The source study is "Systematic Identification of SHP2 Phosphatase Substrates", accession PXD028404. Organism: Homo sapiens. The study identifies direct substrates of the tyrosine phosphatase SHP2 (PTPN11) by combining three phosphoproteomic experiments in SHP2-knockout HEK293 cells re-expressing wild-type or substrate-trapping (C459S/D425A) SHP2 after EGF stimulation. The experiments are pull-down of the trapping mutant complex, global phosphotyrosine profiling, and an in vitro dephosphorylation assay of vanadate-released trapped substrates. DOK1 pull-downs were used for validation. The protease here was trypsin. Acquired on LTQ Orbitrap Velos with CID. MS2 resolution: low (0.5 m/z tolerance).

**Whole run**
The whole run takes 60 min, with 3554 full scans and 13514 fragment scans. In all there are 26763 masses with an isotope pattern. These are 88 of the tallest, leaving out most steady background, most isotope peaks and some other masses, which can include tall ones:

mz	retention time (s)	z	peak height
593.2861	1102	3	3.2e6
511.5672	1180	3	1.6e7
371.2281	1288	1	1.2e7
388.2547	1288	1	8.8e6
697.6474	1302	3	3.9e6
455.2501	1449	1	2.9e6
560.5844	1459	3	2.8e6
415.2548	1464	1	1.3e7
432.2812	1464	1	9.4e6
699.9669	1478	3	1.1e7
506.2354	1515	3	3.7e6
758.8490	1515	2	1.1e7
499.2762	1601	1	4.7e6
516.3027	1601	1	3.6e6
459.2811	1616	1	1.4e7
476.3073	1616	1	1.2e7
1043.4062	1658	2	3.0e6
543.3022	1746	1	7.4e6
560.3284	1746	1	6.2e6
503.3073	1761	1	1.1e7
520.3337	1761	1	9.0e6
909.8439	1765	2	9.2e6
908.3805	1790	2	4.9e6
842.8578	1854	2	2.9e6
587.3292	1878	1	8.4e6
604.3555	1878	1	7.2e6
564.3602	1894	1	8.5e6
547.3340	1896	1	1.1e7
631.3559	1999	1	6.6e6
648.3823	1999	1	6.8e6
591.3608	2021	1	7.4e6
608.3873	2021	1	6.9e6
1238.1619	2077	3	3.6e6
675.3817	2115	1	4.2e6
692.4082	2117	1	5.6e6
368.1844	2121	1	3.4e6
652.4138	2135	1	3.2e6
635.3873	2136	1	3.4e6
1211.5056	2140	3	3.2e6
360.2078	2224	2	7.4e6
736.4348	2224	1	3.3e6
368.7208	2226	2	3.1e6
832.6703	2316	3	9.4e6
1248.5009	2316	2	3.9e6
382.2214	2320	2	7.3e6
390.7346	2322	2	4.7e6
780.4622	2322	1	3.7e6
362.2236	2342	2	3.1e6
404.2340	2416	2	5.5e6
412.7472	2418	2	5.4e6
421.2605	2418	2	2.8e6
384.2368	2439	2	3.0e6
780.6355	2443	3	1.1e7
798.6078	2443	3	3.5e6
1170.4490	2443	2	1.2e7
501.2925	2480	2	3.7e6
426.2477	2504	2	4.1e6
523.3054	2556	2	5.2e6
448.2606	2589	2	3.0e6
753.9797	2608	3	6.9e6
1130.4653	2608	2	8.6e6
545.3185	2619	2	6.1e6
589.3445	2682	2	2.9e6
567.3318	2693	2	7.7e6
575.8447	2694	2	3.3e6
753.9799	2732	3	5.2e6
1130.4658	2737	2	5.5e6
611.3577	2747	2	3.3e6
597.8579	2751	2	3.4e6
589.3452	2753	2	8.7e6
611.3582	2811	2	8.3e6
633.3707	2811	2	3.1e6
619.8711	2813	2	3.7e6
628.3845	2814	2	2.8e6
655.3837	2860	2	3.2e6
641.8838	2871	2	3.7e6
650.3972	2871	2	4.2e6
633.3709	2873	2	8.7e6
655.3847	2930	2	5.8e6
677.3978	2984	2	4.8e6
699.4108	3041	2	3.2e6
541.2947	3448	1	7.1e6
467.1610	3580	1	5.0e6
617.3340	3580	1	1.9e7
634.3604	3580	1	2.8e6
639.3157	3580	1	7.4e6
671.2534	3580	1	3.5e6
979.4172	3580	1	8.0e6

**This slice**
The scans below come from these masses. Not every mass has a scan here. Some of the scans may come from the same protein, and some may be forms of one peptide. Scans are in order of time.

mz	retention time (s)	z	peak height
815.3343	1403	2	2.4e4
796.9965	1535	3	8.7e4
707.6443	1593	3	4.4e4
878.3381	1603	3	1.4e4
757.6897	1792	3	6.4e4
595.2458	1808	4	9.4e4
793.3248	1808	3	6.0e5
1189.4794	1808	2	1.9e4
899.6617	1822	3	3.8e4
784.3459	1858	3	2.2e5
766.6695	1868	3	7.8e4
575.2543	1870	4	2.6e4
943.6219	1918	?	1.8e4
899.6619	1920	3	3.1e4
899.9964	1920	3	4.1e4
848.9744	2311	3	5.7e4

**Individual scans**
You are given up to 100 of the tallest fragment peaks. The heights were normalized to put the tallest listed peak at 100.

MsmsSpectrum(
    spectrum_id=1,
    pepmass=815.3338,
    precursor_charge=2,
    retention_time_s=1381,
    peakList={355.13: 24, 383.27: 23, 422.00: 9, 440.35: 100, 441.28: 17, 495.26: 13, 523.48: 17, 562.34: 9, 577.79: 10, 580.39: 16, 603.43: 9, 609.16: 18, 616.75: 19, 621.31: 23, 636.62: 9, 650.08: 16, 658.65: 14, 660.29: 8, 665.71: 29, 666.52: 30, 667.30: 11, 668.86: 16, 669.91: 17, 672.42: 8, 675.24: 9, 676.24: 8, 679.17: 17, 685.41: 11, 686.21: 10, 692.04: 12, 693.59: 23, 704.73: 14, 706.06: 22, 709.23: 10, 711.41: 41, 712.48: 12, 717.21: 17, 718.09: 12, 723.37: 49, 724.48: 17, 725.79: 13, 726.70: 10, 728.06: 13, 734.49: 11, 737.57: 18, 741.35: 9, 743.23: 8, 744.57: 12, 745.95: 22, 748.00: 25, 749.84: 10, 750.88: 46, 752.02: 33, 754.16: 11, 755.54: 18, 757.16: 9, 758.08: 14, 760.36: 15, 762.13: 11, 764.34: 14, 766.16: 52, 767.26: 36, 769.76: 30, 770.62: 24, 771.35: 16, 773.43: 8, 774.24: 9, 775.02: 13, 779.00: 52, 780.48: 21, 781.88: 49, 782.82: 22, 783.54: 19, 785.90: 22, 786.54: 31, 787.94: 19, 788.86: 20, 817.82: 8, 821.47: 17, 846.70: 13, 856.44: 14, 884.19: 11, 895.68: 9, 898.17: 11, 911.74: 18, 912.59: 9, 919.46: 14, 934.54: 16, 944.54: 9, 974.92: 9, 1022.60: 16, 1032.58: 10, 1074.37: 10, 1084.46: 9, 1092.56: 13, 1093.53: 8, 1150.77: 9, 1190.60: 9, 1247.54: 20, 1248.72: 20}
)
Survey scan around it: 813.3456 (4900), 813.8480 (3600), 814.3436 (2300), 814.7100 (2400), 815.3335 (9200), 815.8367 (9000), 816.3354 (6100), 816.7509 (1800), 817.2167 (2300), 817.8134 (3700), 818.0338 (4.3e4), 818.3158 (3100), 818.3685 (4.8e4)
Explained peaks:
y4	440.35
y5 +T[Phospho]	621.31
y7 +AE	821.47
y8 +I	934.54
y11 +PES	1247.54
b3 +SNT[Phospho]	383.27
b5 +PE	609.16
y5-H3PO4	523.48
y7-H3PO4	723.37
b6-NH3	679.17
b7-H3PO4	711.41
b10-H3PO4	1092.56
a3	355.13
p-H3PO4²⁺	766.16
y4 M+1	441.28
b7-H3PO4 M+1	712.48
y7-H3PO4 M+1	724.48
b10-H3PO4 M+1	1093.53
y11 M+1	1248.72
Best match: SNT[Phospho]PESIAET[Phospho]PPAR (50%); else S[Phospho]NTPESIAET[Phospho]PPAR (50%)
From: Insulin receptor substrate 2 (IRS2, Q9Y4H2)

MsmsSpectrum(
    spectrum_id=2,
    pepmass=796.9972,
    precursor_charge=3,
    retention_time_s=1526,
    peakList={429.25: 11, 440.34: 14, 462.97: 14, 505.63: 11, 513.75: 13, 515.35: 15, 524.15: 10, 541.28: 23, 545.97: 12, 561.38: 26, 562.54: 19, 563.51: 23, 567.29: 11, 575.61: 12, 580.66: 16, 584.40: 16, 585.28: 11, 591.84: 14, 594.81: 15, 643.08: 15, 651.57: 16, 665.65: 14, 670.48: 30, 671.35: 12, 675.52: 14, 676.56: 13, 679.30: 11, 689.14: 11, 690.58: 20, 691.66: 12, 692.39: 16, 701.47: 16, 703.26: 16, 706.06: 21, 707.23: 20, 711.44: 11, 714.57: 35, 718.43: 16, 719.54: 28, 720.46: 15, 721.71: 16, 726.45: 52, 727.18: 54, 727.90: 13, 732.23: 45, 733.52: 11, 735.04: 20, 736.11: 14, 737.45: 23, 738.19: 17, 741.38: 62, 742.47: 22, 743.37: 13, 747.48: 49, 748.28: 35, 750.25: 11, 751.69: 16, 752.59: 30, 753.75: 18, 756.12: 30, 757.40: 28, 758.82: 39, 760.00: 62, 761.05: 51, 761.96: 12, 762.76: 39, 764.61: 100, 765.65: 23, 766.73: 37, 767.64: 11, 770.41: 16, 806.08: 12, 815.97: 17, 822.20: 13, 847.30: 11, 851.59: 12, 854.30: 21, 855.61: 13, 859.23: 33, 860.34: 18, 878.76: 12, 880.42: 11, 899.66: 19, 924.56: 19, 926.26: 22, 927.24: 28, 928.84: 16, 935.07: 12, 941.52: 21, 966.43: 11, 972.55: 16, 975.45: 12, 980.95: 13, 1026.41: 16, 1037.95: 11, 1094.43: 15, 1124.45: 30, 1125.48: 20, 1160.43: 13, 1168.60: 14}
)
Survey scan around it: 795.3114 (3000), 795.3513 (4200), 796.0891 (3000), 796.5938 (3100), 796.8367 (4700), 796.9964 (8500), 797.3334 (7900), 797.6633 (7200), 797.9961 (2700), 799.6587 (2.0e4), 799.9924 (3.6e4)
Explained peaks:
y4	440.34
y5 +T	541.28
y6 +E	670.48
y7 +A	741.38
y9 +SI	941.52
y14-H3PO4²⁺	726.45
b9-H3PO4	1124.45
p-H3PO4³⁺	764.61
y6 M+1	671.35
y7 M+1	742.47
b9-H3PO4 M+1	1125.48
Best match: AFC[+58.0055]S[+79.9663]HRS[+79.9663]NTPESIAETPPAR (50%); else AFC[+58.0055]S[+79.9663]HRSNT[+79.9663]PESIAETPPAR (30%); else AFC[+58.0055]SHRS[+79.9663]NT[+79.9663]PESIAETPPAR (10%)
From: Insulin receptor substrate 2 (IRS2, Q9Y4H2)

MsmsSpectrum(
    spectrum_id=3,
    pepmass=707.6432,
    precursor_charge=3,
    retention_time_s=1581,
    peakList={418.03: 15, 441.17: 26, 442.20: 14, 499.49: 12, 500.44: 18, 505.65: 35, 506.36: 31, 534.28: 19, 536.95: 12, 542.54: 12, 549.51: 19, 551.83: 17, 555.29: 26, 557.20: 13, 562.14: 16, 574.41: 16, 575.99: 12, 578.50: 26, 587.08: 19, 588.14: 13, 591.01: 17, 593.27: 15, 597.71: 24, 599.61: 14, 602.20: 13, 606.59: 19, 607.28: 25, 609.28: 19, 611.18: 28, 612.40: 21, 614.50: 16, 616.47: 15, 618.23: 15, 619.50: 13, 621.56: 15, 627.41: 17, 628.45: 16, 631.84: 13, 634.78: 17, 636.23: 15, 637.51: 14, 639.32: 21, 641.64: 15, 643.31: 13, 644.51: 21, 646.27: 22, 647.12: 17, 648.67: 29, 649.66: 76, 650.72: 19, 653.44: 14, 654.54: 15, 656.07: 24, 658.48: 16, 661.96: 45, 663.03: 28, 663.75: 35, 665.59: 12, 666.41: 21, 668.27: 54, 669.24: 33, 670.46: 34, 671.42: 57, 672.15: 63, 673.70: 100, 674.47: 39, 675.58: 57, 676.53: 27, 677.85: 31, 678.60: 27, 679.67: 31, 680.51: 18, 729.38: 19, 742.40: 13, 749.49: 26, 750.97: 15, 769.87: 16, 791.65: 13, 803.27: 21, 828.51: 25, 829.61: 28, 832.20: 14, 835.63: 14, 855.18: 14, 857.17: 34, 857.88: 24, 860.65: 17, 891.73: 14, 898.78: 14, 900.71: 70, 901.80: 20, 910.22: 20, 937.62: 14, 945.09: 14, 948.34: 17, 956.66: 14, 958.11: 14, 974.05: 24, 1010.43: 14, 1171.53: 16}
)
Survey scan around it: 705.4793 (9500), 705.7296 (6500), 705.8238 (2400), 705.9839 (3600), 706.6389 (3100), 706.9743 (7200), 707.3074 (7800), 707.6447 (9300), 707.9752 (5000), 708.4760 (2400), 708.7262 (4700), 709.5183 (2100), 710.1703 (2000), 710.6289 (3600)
Explained peaks: no ion series assigned
Best match: no reliable match

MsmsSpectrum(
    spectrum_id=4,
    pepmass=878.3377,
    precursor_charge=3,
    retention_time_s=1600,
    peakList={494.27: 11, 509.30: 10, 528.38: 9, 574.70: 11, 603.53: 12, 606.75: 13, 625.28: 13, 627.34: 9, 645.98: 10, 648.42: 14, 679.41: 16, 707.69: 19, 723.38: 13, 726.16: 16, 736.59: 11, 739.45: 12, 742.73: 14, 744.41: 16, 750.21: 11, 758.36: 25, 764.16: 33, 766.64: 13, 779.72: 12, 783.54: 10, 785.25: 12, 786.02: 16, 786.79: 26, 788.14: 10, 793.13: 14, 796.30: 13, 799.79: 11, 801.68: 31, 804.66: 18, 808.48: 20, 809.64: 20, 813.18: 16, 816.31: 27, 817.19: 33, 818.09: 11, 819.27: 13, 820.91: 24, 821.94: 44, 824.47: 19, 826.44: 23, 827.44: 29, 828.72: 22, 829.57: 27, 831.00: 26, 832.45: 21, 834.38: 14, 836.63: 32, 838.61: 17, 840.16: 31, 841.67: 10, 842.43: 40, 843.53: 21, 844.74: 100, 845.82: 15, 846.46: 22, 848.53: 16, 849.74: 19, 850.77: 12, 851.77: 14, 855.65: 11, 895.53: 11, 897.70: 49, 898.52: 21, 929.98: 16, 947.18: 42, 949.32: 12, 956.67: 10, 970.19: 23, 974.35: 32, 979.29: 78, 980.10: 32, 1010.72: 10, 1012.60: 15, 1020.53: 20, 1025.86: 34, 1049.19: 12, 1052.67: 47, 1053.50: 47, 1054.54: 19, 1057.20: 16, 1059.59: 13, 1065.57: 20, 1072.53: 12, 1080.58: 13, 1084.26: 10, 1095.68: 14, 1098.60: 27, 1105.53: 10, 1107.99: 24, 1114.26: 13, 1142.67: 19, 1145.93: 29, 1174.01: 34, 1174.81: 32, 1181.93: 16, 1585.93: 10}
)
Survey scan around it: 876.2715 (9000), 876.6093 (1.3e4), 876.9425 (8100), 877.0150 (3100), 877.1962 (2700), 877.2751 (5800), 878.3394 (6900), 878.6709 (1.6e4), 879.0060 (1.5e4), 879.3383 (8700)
Explained peaks:
y7	827.44
y9 +DR	1098.60
y15²⁺	979.29
y18³⁺ +GEF	764.16
y19²⁺ +G	1174.01
y22³⁺ +GGG	840.16
b21³⁺	801.68
y16²⁺ or b19²⁺	1052.67
Best match: DGGGGGEFY[+79.9663]GYM[+15.9949]TM[+15.9949]DRPLSHC[+58.0055]GR (55%); else DGGGGGEFYGYM[+15.9949]TM[+15.9949]DRPLS[+79.9663]HC[+58.0055]GR (15%); else DGGGGGEFYGY[+79.9663]M[+15.9949]TM[+15.9949]DRPLSHC[+58.0055]GR (10%); else other (20%)
From: Insulin receptor substrate 2 (IRS2, Q9Y4H2)

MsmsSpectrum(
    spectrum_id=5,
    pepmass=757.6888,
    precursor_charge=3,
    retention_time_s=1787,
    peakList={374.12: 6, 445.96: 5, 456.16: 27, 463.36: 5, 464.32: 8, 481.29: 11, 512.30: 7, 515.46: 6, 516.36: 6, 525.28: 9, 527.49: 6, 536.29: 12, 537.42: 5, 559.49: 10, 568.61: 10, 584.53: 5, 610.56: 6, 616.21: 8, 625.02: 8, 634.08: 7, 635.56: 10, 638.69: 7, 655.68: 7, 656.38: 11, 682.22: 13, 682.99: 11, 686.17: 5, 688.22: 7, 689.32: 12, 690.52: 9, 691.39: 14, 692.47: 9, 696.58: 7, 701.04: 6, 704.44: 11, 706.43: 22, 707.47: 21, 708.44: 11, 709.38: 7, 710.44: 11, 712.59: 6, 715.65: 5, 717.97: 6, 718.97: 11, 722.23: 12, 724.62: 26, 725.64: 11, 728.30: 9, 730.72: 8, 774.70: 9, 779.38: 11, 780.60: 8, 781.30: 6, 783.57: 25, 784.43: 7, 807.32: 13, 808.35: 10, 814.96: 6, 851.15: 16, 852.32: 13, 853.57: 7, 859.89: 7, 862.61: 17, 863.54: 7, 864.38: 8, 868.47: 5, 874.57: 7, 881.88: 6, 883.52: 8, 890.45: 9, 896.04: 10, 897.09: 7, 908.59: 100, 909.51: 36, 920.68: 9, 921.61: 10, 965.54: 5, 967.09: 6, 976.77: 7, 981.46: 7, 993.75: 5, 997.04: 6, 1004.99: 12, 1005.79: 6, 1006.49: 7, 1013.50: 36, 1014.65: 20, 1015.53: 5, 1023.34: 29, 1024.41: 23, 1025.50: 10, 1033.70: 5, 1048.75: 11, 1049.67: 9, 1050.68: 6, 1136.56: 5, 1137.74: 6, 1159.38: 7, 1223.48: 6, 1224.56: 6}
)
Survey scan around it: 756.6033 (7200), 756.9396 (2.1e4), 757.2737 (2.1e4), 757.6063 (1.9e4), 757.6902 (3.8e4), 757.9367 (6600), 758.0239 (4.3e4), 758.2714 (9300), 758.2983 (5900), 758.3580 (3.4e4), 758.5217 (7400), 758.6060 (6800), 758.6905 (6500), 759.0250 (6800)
Explained peaks:
y4	536.29
y5 +Y[Phospho]	779.38
y6 +E	908.59
y7 +D	1023.34
y8 +L	1136.56
y9 +S	1223.48
y11²⁺ +SA	691.39
y13²⁺ +PS	783.57
y15²⁺ +PQ	896.04
b4	481.29
b6 +PQ	706.43
b10²⁺	525.28
b11²⁺ +S	568.61
b12²⁺ +L	625.02
b15²⁺ +DEY[Phospho]	868.47
b4-H2O	463.36
b4-NH3	464.32
b6-NH3	689.32
b8 or y6-H2O	890.45
b10 or b18²⁺	1048.75
y4 M+1	537.42
y6 M+1	909.51
y7 M+1	1024.41
Best match: QRPVPQPSSASLDEY[Phospho]TLM[Oxidation]R (99%)
From: Insulin receptor substrate 2 (IRS2, Q9Y4H2)

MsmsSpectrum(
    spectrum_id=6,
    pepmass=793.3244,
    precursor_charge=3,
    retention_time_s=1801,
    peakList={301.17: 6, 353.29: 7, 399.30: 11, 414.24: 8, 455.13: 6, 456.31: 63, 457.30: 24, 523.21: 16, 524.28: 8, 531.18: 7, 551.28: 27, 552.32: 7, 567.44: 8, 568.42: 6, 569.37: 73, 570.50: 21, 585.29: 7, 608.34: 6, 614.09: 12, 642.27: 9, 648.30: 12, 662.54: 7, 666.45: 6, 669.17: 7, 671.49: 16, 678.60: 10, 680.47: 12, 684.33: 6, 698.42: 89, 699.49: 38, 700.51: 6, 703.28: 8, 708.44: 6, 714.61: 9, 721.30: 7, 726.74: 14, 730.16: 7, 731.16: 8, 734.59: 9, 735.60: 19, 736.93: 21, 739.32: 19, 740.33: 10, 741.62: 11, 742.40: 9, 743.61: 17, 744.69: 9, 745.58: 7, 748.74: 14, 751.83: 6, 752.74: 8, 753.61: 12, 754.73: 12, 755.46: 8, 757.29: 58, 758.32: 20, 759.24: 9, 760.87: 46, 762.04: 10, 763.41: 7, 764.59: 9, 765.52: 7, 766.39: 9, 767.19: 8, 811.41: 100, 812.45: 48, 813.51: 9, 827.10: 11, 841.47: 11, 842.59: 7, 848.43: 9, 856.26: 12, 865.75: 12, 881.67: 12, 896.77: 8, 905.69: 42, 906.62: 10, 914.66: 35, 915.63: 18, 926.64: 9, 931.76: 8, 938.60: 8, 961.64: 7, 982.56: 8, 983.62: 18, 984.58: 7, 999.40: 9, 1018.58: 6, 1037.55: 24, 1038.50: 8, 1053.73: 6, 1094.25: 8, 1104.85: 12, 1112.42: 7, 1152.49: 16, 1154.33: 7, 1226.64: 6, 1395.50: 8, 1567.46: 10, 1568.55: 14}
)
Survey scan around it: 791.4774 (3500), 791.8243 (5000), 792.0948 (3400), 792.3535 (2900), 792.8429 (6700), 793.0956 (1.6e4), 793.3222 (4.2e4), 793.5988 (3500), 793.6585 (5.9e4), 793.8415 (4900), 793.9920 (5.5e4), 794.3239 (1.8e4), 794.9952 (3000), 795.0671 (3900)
Explained peaks:
y3 +SHR	399.30
y4 +G	456.31
y5 +I	569.37
y6 +E	698.42
y8 +DI	926.64
y9 +G	983.62
y10 +Y[Phospho]	1226.64
y10²⁺	614.09
y11²⁺ +D	671.49
y15²⁺	914.66
y17²⁺ +Y[Phospho]H	1104.85
y17³⁺	736.93
b3 +VAY[Phospho]	414.24
b4 +H	551.28
b5 +P	648.30
b6 +Y	811.41
b8 +PE	1037.55
b9 +D	1152.49
b10 +Y[Phospho]	1395.50
b12 +GD	1567.46
b14²⁺ +IE	905.69
y6-H2O	680.47
b18³⁺ or y12²⁺	735.60
y4 M+1	457.30
y5 M+1	570.50
y6 M+1	699.49
b6 M+1	812.45
y9 M+1	984.58
b8 M+1	1038.50
Best match: VAY[Phospho]HPYPEDY[Phospho]GDIEIGSHR (98%)
From: Insulin receptor substrate 2 (IRS2, Q9Y4H2)

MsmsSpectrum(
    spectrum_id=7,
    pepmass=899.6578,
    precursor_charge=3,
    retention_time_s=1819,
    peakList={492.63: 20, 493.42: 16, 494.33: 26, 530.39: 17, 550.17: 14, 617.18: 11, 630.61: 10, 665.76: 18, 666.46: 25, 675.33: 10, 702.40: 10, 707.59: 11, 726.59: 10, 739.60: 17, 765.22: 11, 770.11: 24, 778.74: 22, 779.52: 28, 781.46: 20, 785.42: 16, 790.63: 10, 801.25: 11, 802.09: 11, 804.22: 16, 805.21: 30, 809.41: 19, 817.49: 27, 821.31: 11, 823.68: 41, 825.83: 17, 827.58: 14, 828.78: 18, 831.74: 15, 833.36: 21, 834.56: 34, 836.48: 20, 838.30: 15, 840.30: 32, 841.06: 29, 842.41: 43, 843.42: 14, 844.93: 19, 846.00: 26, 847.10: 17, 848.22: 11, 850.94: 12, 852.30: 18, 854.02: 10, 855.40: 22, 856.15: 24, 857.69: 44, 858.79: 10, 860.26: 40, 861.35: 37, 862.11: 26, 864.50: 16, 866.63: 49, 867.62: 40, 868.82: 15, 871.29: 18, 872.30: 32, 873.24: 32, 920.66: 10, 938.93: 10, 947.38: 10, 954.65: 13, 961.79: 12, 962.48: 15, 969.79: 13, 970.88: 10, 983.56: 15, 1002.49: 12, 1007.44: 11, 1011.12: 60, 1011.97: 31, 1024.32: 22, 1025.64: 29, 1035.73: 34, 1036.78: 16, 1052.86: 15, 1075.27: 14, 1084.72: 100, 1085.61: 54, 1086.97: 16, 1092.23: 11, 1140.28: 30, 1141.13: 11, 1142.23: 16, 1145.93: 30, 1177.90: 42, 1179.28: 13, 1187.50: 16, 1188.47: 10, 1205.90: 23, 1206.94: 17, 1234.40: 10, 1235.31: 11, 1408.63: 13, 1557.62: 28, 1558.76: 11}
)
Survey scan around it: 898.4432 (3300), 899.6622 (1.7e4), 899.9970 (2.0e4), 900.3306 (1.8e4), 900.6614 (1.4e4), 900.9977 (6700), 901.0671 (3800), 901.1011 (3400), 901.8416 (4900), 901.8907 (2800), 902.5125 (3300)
Explained peaks:
y5	617.18
y8 +RPL	983.56
y11²⁺ +TMD	665.76
y12²⁺ +M[+15.9949]	739.60
y15²⁺ +Y[+79.9663]GY[+79.9663]	1011.12
y18²⁺ +GEF	1177.90
y19²⁺ +G	1205.90
y20²⁺ +G	1234.40
y20³⁺	823.68
y21³⁺ +G	842.41
b15²⁺	857.69
y7-H2O	809.41
y4 or b7	530.39
y16²⁺ or b19²⁺	1084.72
Best match: DGGGGGEFY[+79.9663]GY[+79.9663]M[+15.9949]TMDRPLSHC[+58.0055]GR (75%); else DGGGGGEFY[+79.9663]GYM[+15.9949]T[+79.9663]MDRPLSHC[+58.0055]GR (10%); else other (15%)
From: Insulin receptor substrate 2 (IRS2, Q9Y4H2)

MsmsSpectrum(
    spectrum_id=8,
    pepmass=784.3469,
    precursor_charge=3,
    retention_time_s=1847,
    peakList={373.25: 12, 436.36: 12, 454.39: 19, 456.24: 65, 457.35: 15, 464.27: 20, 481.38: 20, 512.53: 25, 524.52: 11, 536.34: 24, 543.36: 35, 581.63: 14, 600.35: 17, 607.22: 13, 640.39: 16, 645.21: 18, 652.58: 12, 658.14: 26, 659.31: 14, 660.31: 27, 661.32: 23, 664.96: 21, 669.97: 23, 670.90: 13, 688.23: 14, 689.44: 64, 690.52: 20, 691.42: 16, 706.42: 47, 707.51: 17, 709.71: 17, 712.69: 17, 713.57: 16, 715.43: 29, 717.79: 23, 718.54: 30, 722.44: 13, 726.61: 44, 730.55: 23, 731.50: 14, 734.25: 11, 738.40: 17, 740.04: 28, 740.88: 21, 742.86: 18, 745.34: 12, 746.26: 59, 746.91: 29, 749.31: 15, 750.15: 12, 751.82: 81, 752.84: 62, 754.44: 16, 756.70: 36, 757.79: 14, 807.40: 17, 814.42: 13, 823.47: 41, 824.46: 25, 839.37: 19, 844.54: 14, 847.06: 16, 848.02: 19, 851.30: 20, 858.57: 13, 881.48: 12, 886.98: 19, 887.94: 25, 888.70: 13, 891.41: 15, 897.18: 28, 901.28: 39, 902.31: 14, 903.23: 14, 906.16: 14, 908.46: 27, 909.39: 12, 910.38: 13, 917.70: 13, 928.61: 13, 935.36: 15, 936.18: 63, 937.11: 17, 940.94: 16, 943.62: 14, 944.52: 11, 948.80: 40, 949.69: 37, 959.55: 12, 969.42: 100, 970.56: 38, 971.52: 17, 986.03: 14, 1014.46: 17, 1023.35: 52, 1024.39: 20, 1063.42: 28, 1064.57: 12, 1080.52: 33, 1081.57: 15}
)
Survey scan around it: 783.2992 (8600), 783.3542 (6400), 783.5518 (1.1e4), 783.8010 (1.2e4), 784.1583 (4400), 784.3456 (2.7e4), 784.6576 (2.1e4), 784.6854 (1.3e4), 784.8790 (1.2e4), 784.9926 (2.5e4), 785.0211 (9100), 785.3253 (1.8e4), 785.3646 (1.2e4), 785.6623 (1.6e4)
Against scan 5, the neutral mass is about 79.97 Da heavier. The peaks in common include that scan's b4, b6, y4 and y7. Shifted by that mass, divided by the ion's charge: scan 5's b12²⁺ to 664.96, y13²⁺ to 823.47, y15²⁺ to 936.18.
Explained peaks:
y4	536.34
y7 +DEY[Phospho]	1023.35
y13²⁺	823.47
y15²⁺ +PQ	936.18
b4	481.38
b6 +PQ	706.42
b12²⁺	664.96
b13²⁺ or y11-H2O²⁺	722.44
y6 or b15²⁺	908.46
p-H3PO4³⁺	751.82
b6 M+1	707.51
y7 M+1	1024.39
Best match: QRPVPQPSSAS[Phospho]LDEY[Phospho]TLM[Oxidation]R (60%); else QRPVPQPS[Phospho]SASLDEY[Phospho]TLM[Oxidation]R (15%); else QRPVPQPSS[Phospho]ASLDEY[Phospho]TLM[Oxidation]R (15%)
From: Insulin receptor substrate 2 (IRS2, Q9Y4H2)

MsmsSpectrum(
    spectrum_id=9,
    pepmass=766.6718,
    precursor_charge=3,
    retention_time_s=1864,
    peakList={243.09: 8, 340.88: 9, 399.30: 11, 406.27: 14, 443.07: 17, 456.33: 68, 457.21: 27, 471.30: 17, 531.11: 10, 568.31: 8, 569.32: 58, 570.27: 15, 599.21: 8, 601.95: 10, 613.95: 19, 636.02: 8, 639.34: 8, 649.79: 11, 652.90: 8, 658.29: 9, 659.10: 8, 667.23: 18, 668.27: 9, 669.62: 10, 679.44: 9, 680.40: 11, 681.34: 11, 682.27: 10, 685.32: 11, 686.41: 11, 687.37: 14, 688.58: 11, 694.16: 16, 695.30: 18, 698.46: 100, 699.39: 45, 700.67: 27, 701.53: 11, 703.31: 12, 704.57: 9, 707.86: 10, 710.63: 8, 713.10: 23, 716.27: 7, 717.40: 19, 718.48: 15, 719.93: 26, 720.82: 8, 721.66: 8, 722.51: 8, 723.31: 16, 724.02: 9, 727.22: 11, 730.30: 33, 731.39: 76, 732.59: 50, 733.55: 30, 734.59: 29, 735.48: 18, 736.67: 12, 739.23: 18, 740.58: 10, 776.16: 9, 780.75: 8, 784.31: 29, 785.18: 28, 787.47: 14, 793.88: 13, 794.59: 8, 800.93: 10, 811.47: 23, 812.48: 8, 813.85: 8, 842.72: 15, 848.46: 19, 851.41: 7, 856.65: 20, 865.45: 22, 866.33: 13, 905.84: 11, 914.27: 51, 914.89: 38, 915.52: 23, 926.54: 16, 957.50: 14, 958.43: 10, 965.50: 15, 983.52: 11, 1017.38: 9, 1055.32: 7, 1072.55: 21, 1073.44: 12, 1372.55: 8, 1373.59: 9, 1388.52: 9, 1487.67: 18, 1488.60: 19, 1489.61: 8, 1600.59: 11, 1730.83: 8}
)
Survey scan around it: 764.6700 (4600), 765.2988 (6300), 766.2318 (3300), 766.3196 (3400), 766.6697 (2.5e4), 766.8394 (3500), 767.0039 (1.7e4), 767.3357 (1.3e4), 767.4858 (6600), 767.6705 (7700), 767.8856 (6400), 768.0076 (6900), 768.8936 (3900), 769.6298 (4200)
Against scan 6, this peptide measures about 79.96 Da lighter. Recurring here: that scan's y3, y4, y5, y6, y8, y9, y10²⁺ and y15²⁺. Shifted by that mass: that scan's b4 to 471.30, b5 to 568.31, b6 to 731.39, b8 to 957.50, b9 to 1072.55.
Explained peaks:
y3 +SHR	399.30
y4 +G	456.33
y5 +I	569.32
y6 +E	698.46
y7 +I	811.47
y8 +D	926.54
y9 +G	983.52
y10²⁺ +Y[Phospho]	613.95
y13²⁺ +PED	784.31
y14 +Y	1730.83
y15²⁺ +P	914.27
b4	471.30
b5 +P	568.31
b6 +Y	731.39
b8 +PE	957.50
b9 +D	1072.55
b10²⁺ +Y[Phospho]	658.29
b11 +G	1372.55
b12 +D	1487.67
b13 +I	1600.59
b13²⁺	800.93
b14²⁺ +E	865.45
y6-H2O	680.40
y7-NH3	794.59
y4 M+1	457.21
y5 M+1	570.27
y6 M+1	699.39
y7 M+1	812.48
b8 M+1	958.43
b9 M+1	1073.44
b12 M+1	1488.60
Best match: VAYHPYPEDY[Phospho]GDIEIGSHR (99%)
From: Insulin receptor substrate 2 (IRS2, Q9Y4H2)

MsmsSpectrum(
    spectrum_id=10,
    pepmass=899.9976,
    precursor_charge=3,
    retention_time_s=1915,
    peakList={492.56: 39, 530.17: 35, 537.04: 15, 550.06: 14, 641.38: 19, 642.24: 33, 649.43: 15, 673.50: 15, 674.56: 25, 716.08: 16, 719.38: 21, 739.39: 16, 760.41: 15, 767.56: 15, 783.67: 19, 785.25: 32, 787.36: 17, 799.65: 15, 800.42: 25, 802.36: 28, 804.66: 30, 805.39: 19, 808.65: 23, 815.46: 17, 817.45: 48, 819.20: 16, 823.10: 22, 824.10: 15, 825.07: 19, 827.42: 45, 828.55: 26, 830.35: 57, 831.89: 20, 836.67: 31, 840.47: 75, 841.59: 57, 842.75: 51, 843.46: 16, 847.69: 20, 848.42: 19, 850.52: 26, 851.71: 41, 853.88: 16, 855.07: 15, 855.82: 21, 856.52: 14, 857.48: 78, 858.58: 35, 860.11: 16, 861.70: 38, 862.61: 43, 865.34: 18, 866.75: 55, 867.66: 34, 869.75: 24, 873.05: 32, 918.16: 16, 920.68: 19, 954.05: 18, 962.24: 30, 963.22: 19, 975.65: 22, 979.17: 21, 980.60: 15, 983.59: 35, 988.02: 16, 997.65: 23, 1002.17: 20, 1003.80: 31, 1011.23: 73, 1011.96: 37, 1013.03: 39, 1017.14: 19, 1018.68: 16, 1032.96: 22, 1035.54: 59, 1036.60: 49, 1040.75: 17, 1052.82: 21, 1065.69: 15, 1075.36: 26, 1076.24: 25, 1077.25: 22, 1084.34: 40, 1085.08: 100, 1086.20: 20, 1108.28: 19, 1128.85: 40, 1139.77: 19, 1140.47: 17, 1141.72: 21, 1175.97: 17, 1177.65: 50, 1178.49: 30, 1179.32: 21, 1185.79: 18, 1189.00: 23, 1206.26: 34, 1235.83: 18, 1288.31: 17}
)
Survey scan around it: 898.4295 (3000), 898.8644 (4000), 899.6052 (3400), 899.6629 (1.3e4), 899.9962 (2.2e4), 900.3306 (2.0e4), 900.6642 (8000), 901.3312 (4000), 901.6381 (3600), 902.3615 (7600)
Explained peaks:
y7	827.42
y8 +R	983.59
y12²⁺	739.39
y15²⁺ +Y[+79.9663]GY[+79.9663]	1011.23
y18²⁺ +GEF	1177.65
y19²⁺ +G	1206.26
y22³⁺ +GGG	861.70
b14²⁺	800.42
y4 or b7	530.17
b19²⁺ or y16²⁺	1084.34
y7 M+1	828.55
Best match: DGGGGGEFY[+79.9663]GY[+79.9663]MTM[+15.9949]DRPLSHC[+58.0055]GR at M+1 (40%); else DGGGGGEFY[+79.9663]GY[+79.9663]M[+15.9949]TMDRPLSHC[+58.0055]GR at M+1 (30%); else other (30%)
From: Insulin receptor substrate 2 (IRS2, Q9Y4H2), if the peptide is right

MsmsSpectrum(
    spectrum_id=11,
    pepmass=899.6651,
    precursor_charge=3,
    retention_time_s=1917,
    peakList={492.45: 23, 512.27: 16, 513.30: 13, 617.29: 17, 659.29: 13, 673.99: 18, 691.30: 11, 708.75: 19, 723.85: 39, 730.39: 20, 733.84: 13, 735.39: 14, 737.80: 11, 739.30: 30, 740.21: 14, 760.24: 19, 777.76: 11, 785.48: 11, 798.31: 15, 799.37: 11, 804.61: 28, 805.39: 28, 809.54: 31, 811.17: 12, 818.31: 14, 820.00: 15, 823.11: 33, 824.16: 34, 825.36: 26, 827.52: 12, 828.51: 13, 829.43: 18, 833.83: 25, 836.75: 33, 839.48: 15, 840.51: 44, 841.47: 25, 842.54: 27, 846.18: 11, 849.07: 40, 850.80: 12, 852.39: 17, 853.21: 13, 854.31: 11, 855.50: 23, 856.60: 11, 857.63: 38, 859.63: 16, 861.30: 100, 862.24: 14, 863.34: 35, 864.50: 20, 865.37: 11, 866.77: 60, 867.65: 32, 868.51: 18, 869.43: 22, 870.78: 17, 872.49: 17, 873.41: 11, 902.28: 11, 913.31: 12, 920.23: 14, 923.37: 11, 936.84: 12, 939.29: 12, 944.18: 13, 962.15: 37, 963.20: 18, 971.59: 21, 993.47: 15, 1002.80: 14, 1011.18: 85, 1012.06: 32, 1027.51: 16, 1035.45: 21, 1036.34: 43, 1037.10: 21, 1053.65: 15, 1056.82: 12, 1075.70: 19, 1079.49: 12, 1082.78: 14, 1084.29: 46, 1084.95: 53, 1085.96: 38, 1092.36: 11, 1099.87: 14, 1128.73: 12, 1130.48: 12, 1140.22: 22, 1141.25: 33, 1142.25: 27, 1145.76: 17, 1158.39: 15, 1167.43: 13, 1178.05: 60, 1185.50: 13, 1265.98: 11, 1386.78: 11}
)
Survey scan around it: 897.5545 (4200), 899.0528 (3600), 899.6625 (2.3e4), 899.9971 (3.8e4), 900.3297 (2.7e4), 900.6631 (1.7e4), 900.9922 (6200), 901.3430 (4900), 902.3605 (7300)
Explained peaks:
y5	617.29
y6 +L	730.39
y7 +P	827.52
y15²⁺	1011.18
b9	920.23
b15²⁺	857.63
y14-H3PO4²⁺	840.51
y15-H3PO4²⁺	962.15
b8-H2O	659.29
b9-H2O	902.28
b7-H2O or y4-H2O	512.27
y13²⁺ or y22³⁺	861.30
b19-H3PO4²⁺ or y16-H3PO4²⁺	1035.45
b19²⁺ or y16²⁺	1084.29
p-H3PO4³⁺	866.77
Best match: DGGGGGEFY[+79.9663]GYMT[+79.9663]M[+15.9949]DRPLSHC[+58.0055]GR (35%); else DGGGGGEFY[+79.9663]GY[+79.9663]MTM[+15.9949]DRPLSHC[+58.0055]GR (30%); else DGGGGGEFY[+79.9663]GYMTM[+15.9949]DRPLS[+79.9663]HC[+58.0055]GR (10%); else DGGGGGEFY[+79.9663]GY[+79.9663]M[+15.9949]TMDRPLSHC[+58.0055]GR (10%)
From: Insulin receptor substrate 2 (IRS2, Q9Y4H2)

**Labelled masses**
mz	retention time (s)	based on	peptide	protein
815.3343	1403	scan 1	SNT[Phospho]PESIAET[Phospho]PPAR (site uncertain)	IRS2
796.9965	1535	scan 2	AFC[+58.0055]S[+79.9663]HRS[+79.9663]NTPESIAETPPAR (site uncertain)	IRS2
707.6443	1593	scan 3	unassigned	-
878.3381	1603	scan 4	DGGGGGEFY[+79.9663]GYM[+15.9949]TM[+15.9949]DRPLSHC[+58.0055]GR (site uncertain)	IRS2
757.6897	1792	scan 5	QRPVPQPSSASLDEY[Phospho]TLM[Oxidation]R	IRS2
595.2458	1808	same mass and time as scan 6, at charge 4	VAY[Phospho]HPYPEDY[Phospho]GDIEIGSHR	IRS2
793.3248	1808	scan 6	VAY[Phospho]HPYPEDY[Phospho]GDIEIGSHR	IRS2
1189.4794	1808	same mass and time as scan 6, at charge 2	VAY[Phospho]HPYPEDY[Phospho]GDIEIGSHR	IRS2
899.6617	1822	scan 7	DGGGGGEFY[+79.9663]GY[+79.9663]M[+15.9949]TMDRPLSHC[+58.0055]GR (site uncertain)	IRS2
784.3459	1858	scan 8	QRPVPQPSSAS[Phospho]LDEY[Phospho]TLM[Oxidation]R (site uncertain)	IRS2
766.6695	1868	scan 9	VAYHPYPEDY[Phospho]GDIEIGSHR	IRS2
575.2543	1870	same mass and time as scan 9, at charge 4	VAYHPYPEDY[Phospho]GDIEIGSHR	IRS2
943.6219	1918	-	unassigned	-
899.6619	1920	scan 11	DGGGGGEFY[+79.9663]GYMT[+79.9663]M[+15.9949]DRPLSHC[+58.0055]GR (site uncertain)	IRS2
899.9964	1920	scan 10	DGGGGGEFY[+79.9663]GY[+79.9663]MTM[+15.9949]DRPLSHC[+58.0055]GR at M+1 (only a guess)	IRS2, if the peptide is right
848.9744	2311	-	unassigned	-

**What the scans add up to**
- Scans 1, 2, 4, 5, 6, 7, 8, 9 and 11: 5 peptides of Insulin receptor substrate 2 (IRS2, Q9Y4H2). These scans cover residues 512-554, 584-602 and 623-641 of its 1338 residues. Scan 10 may belong here too.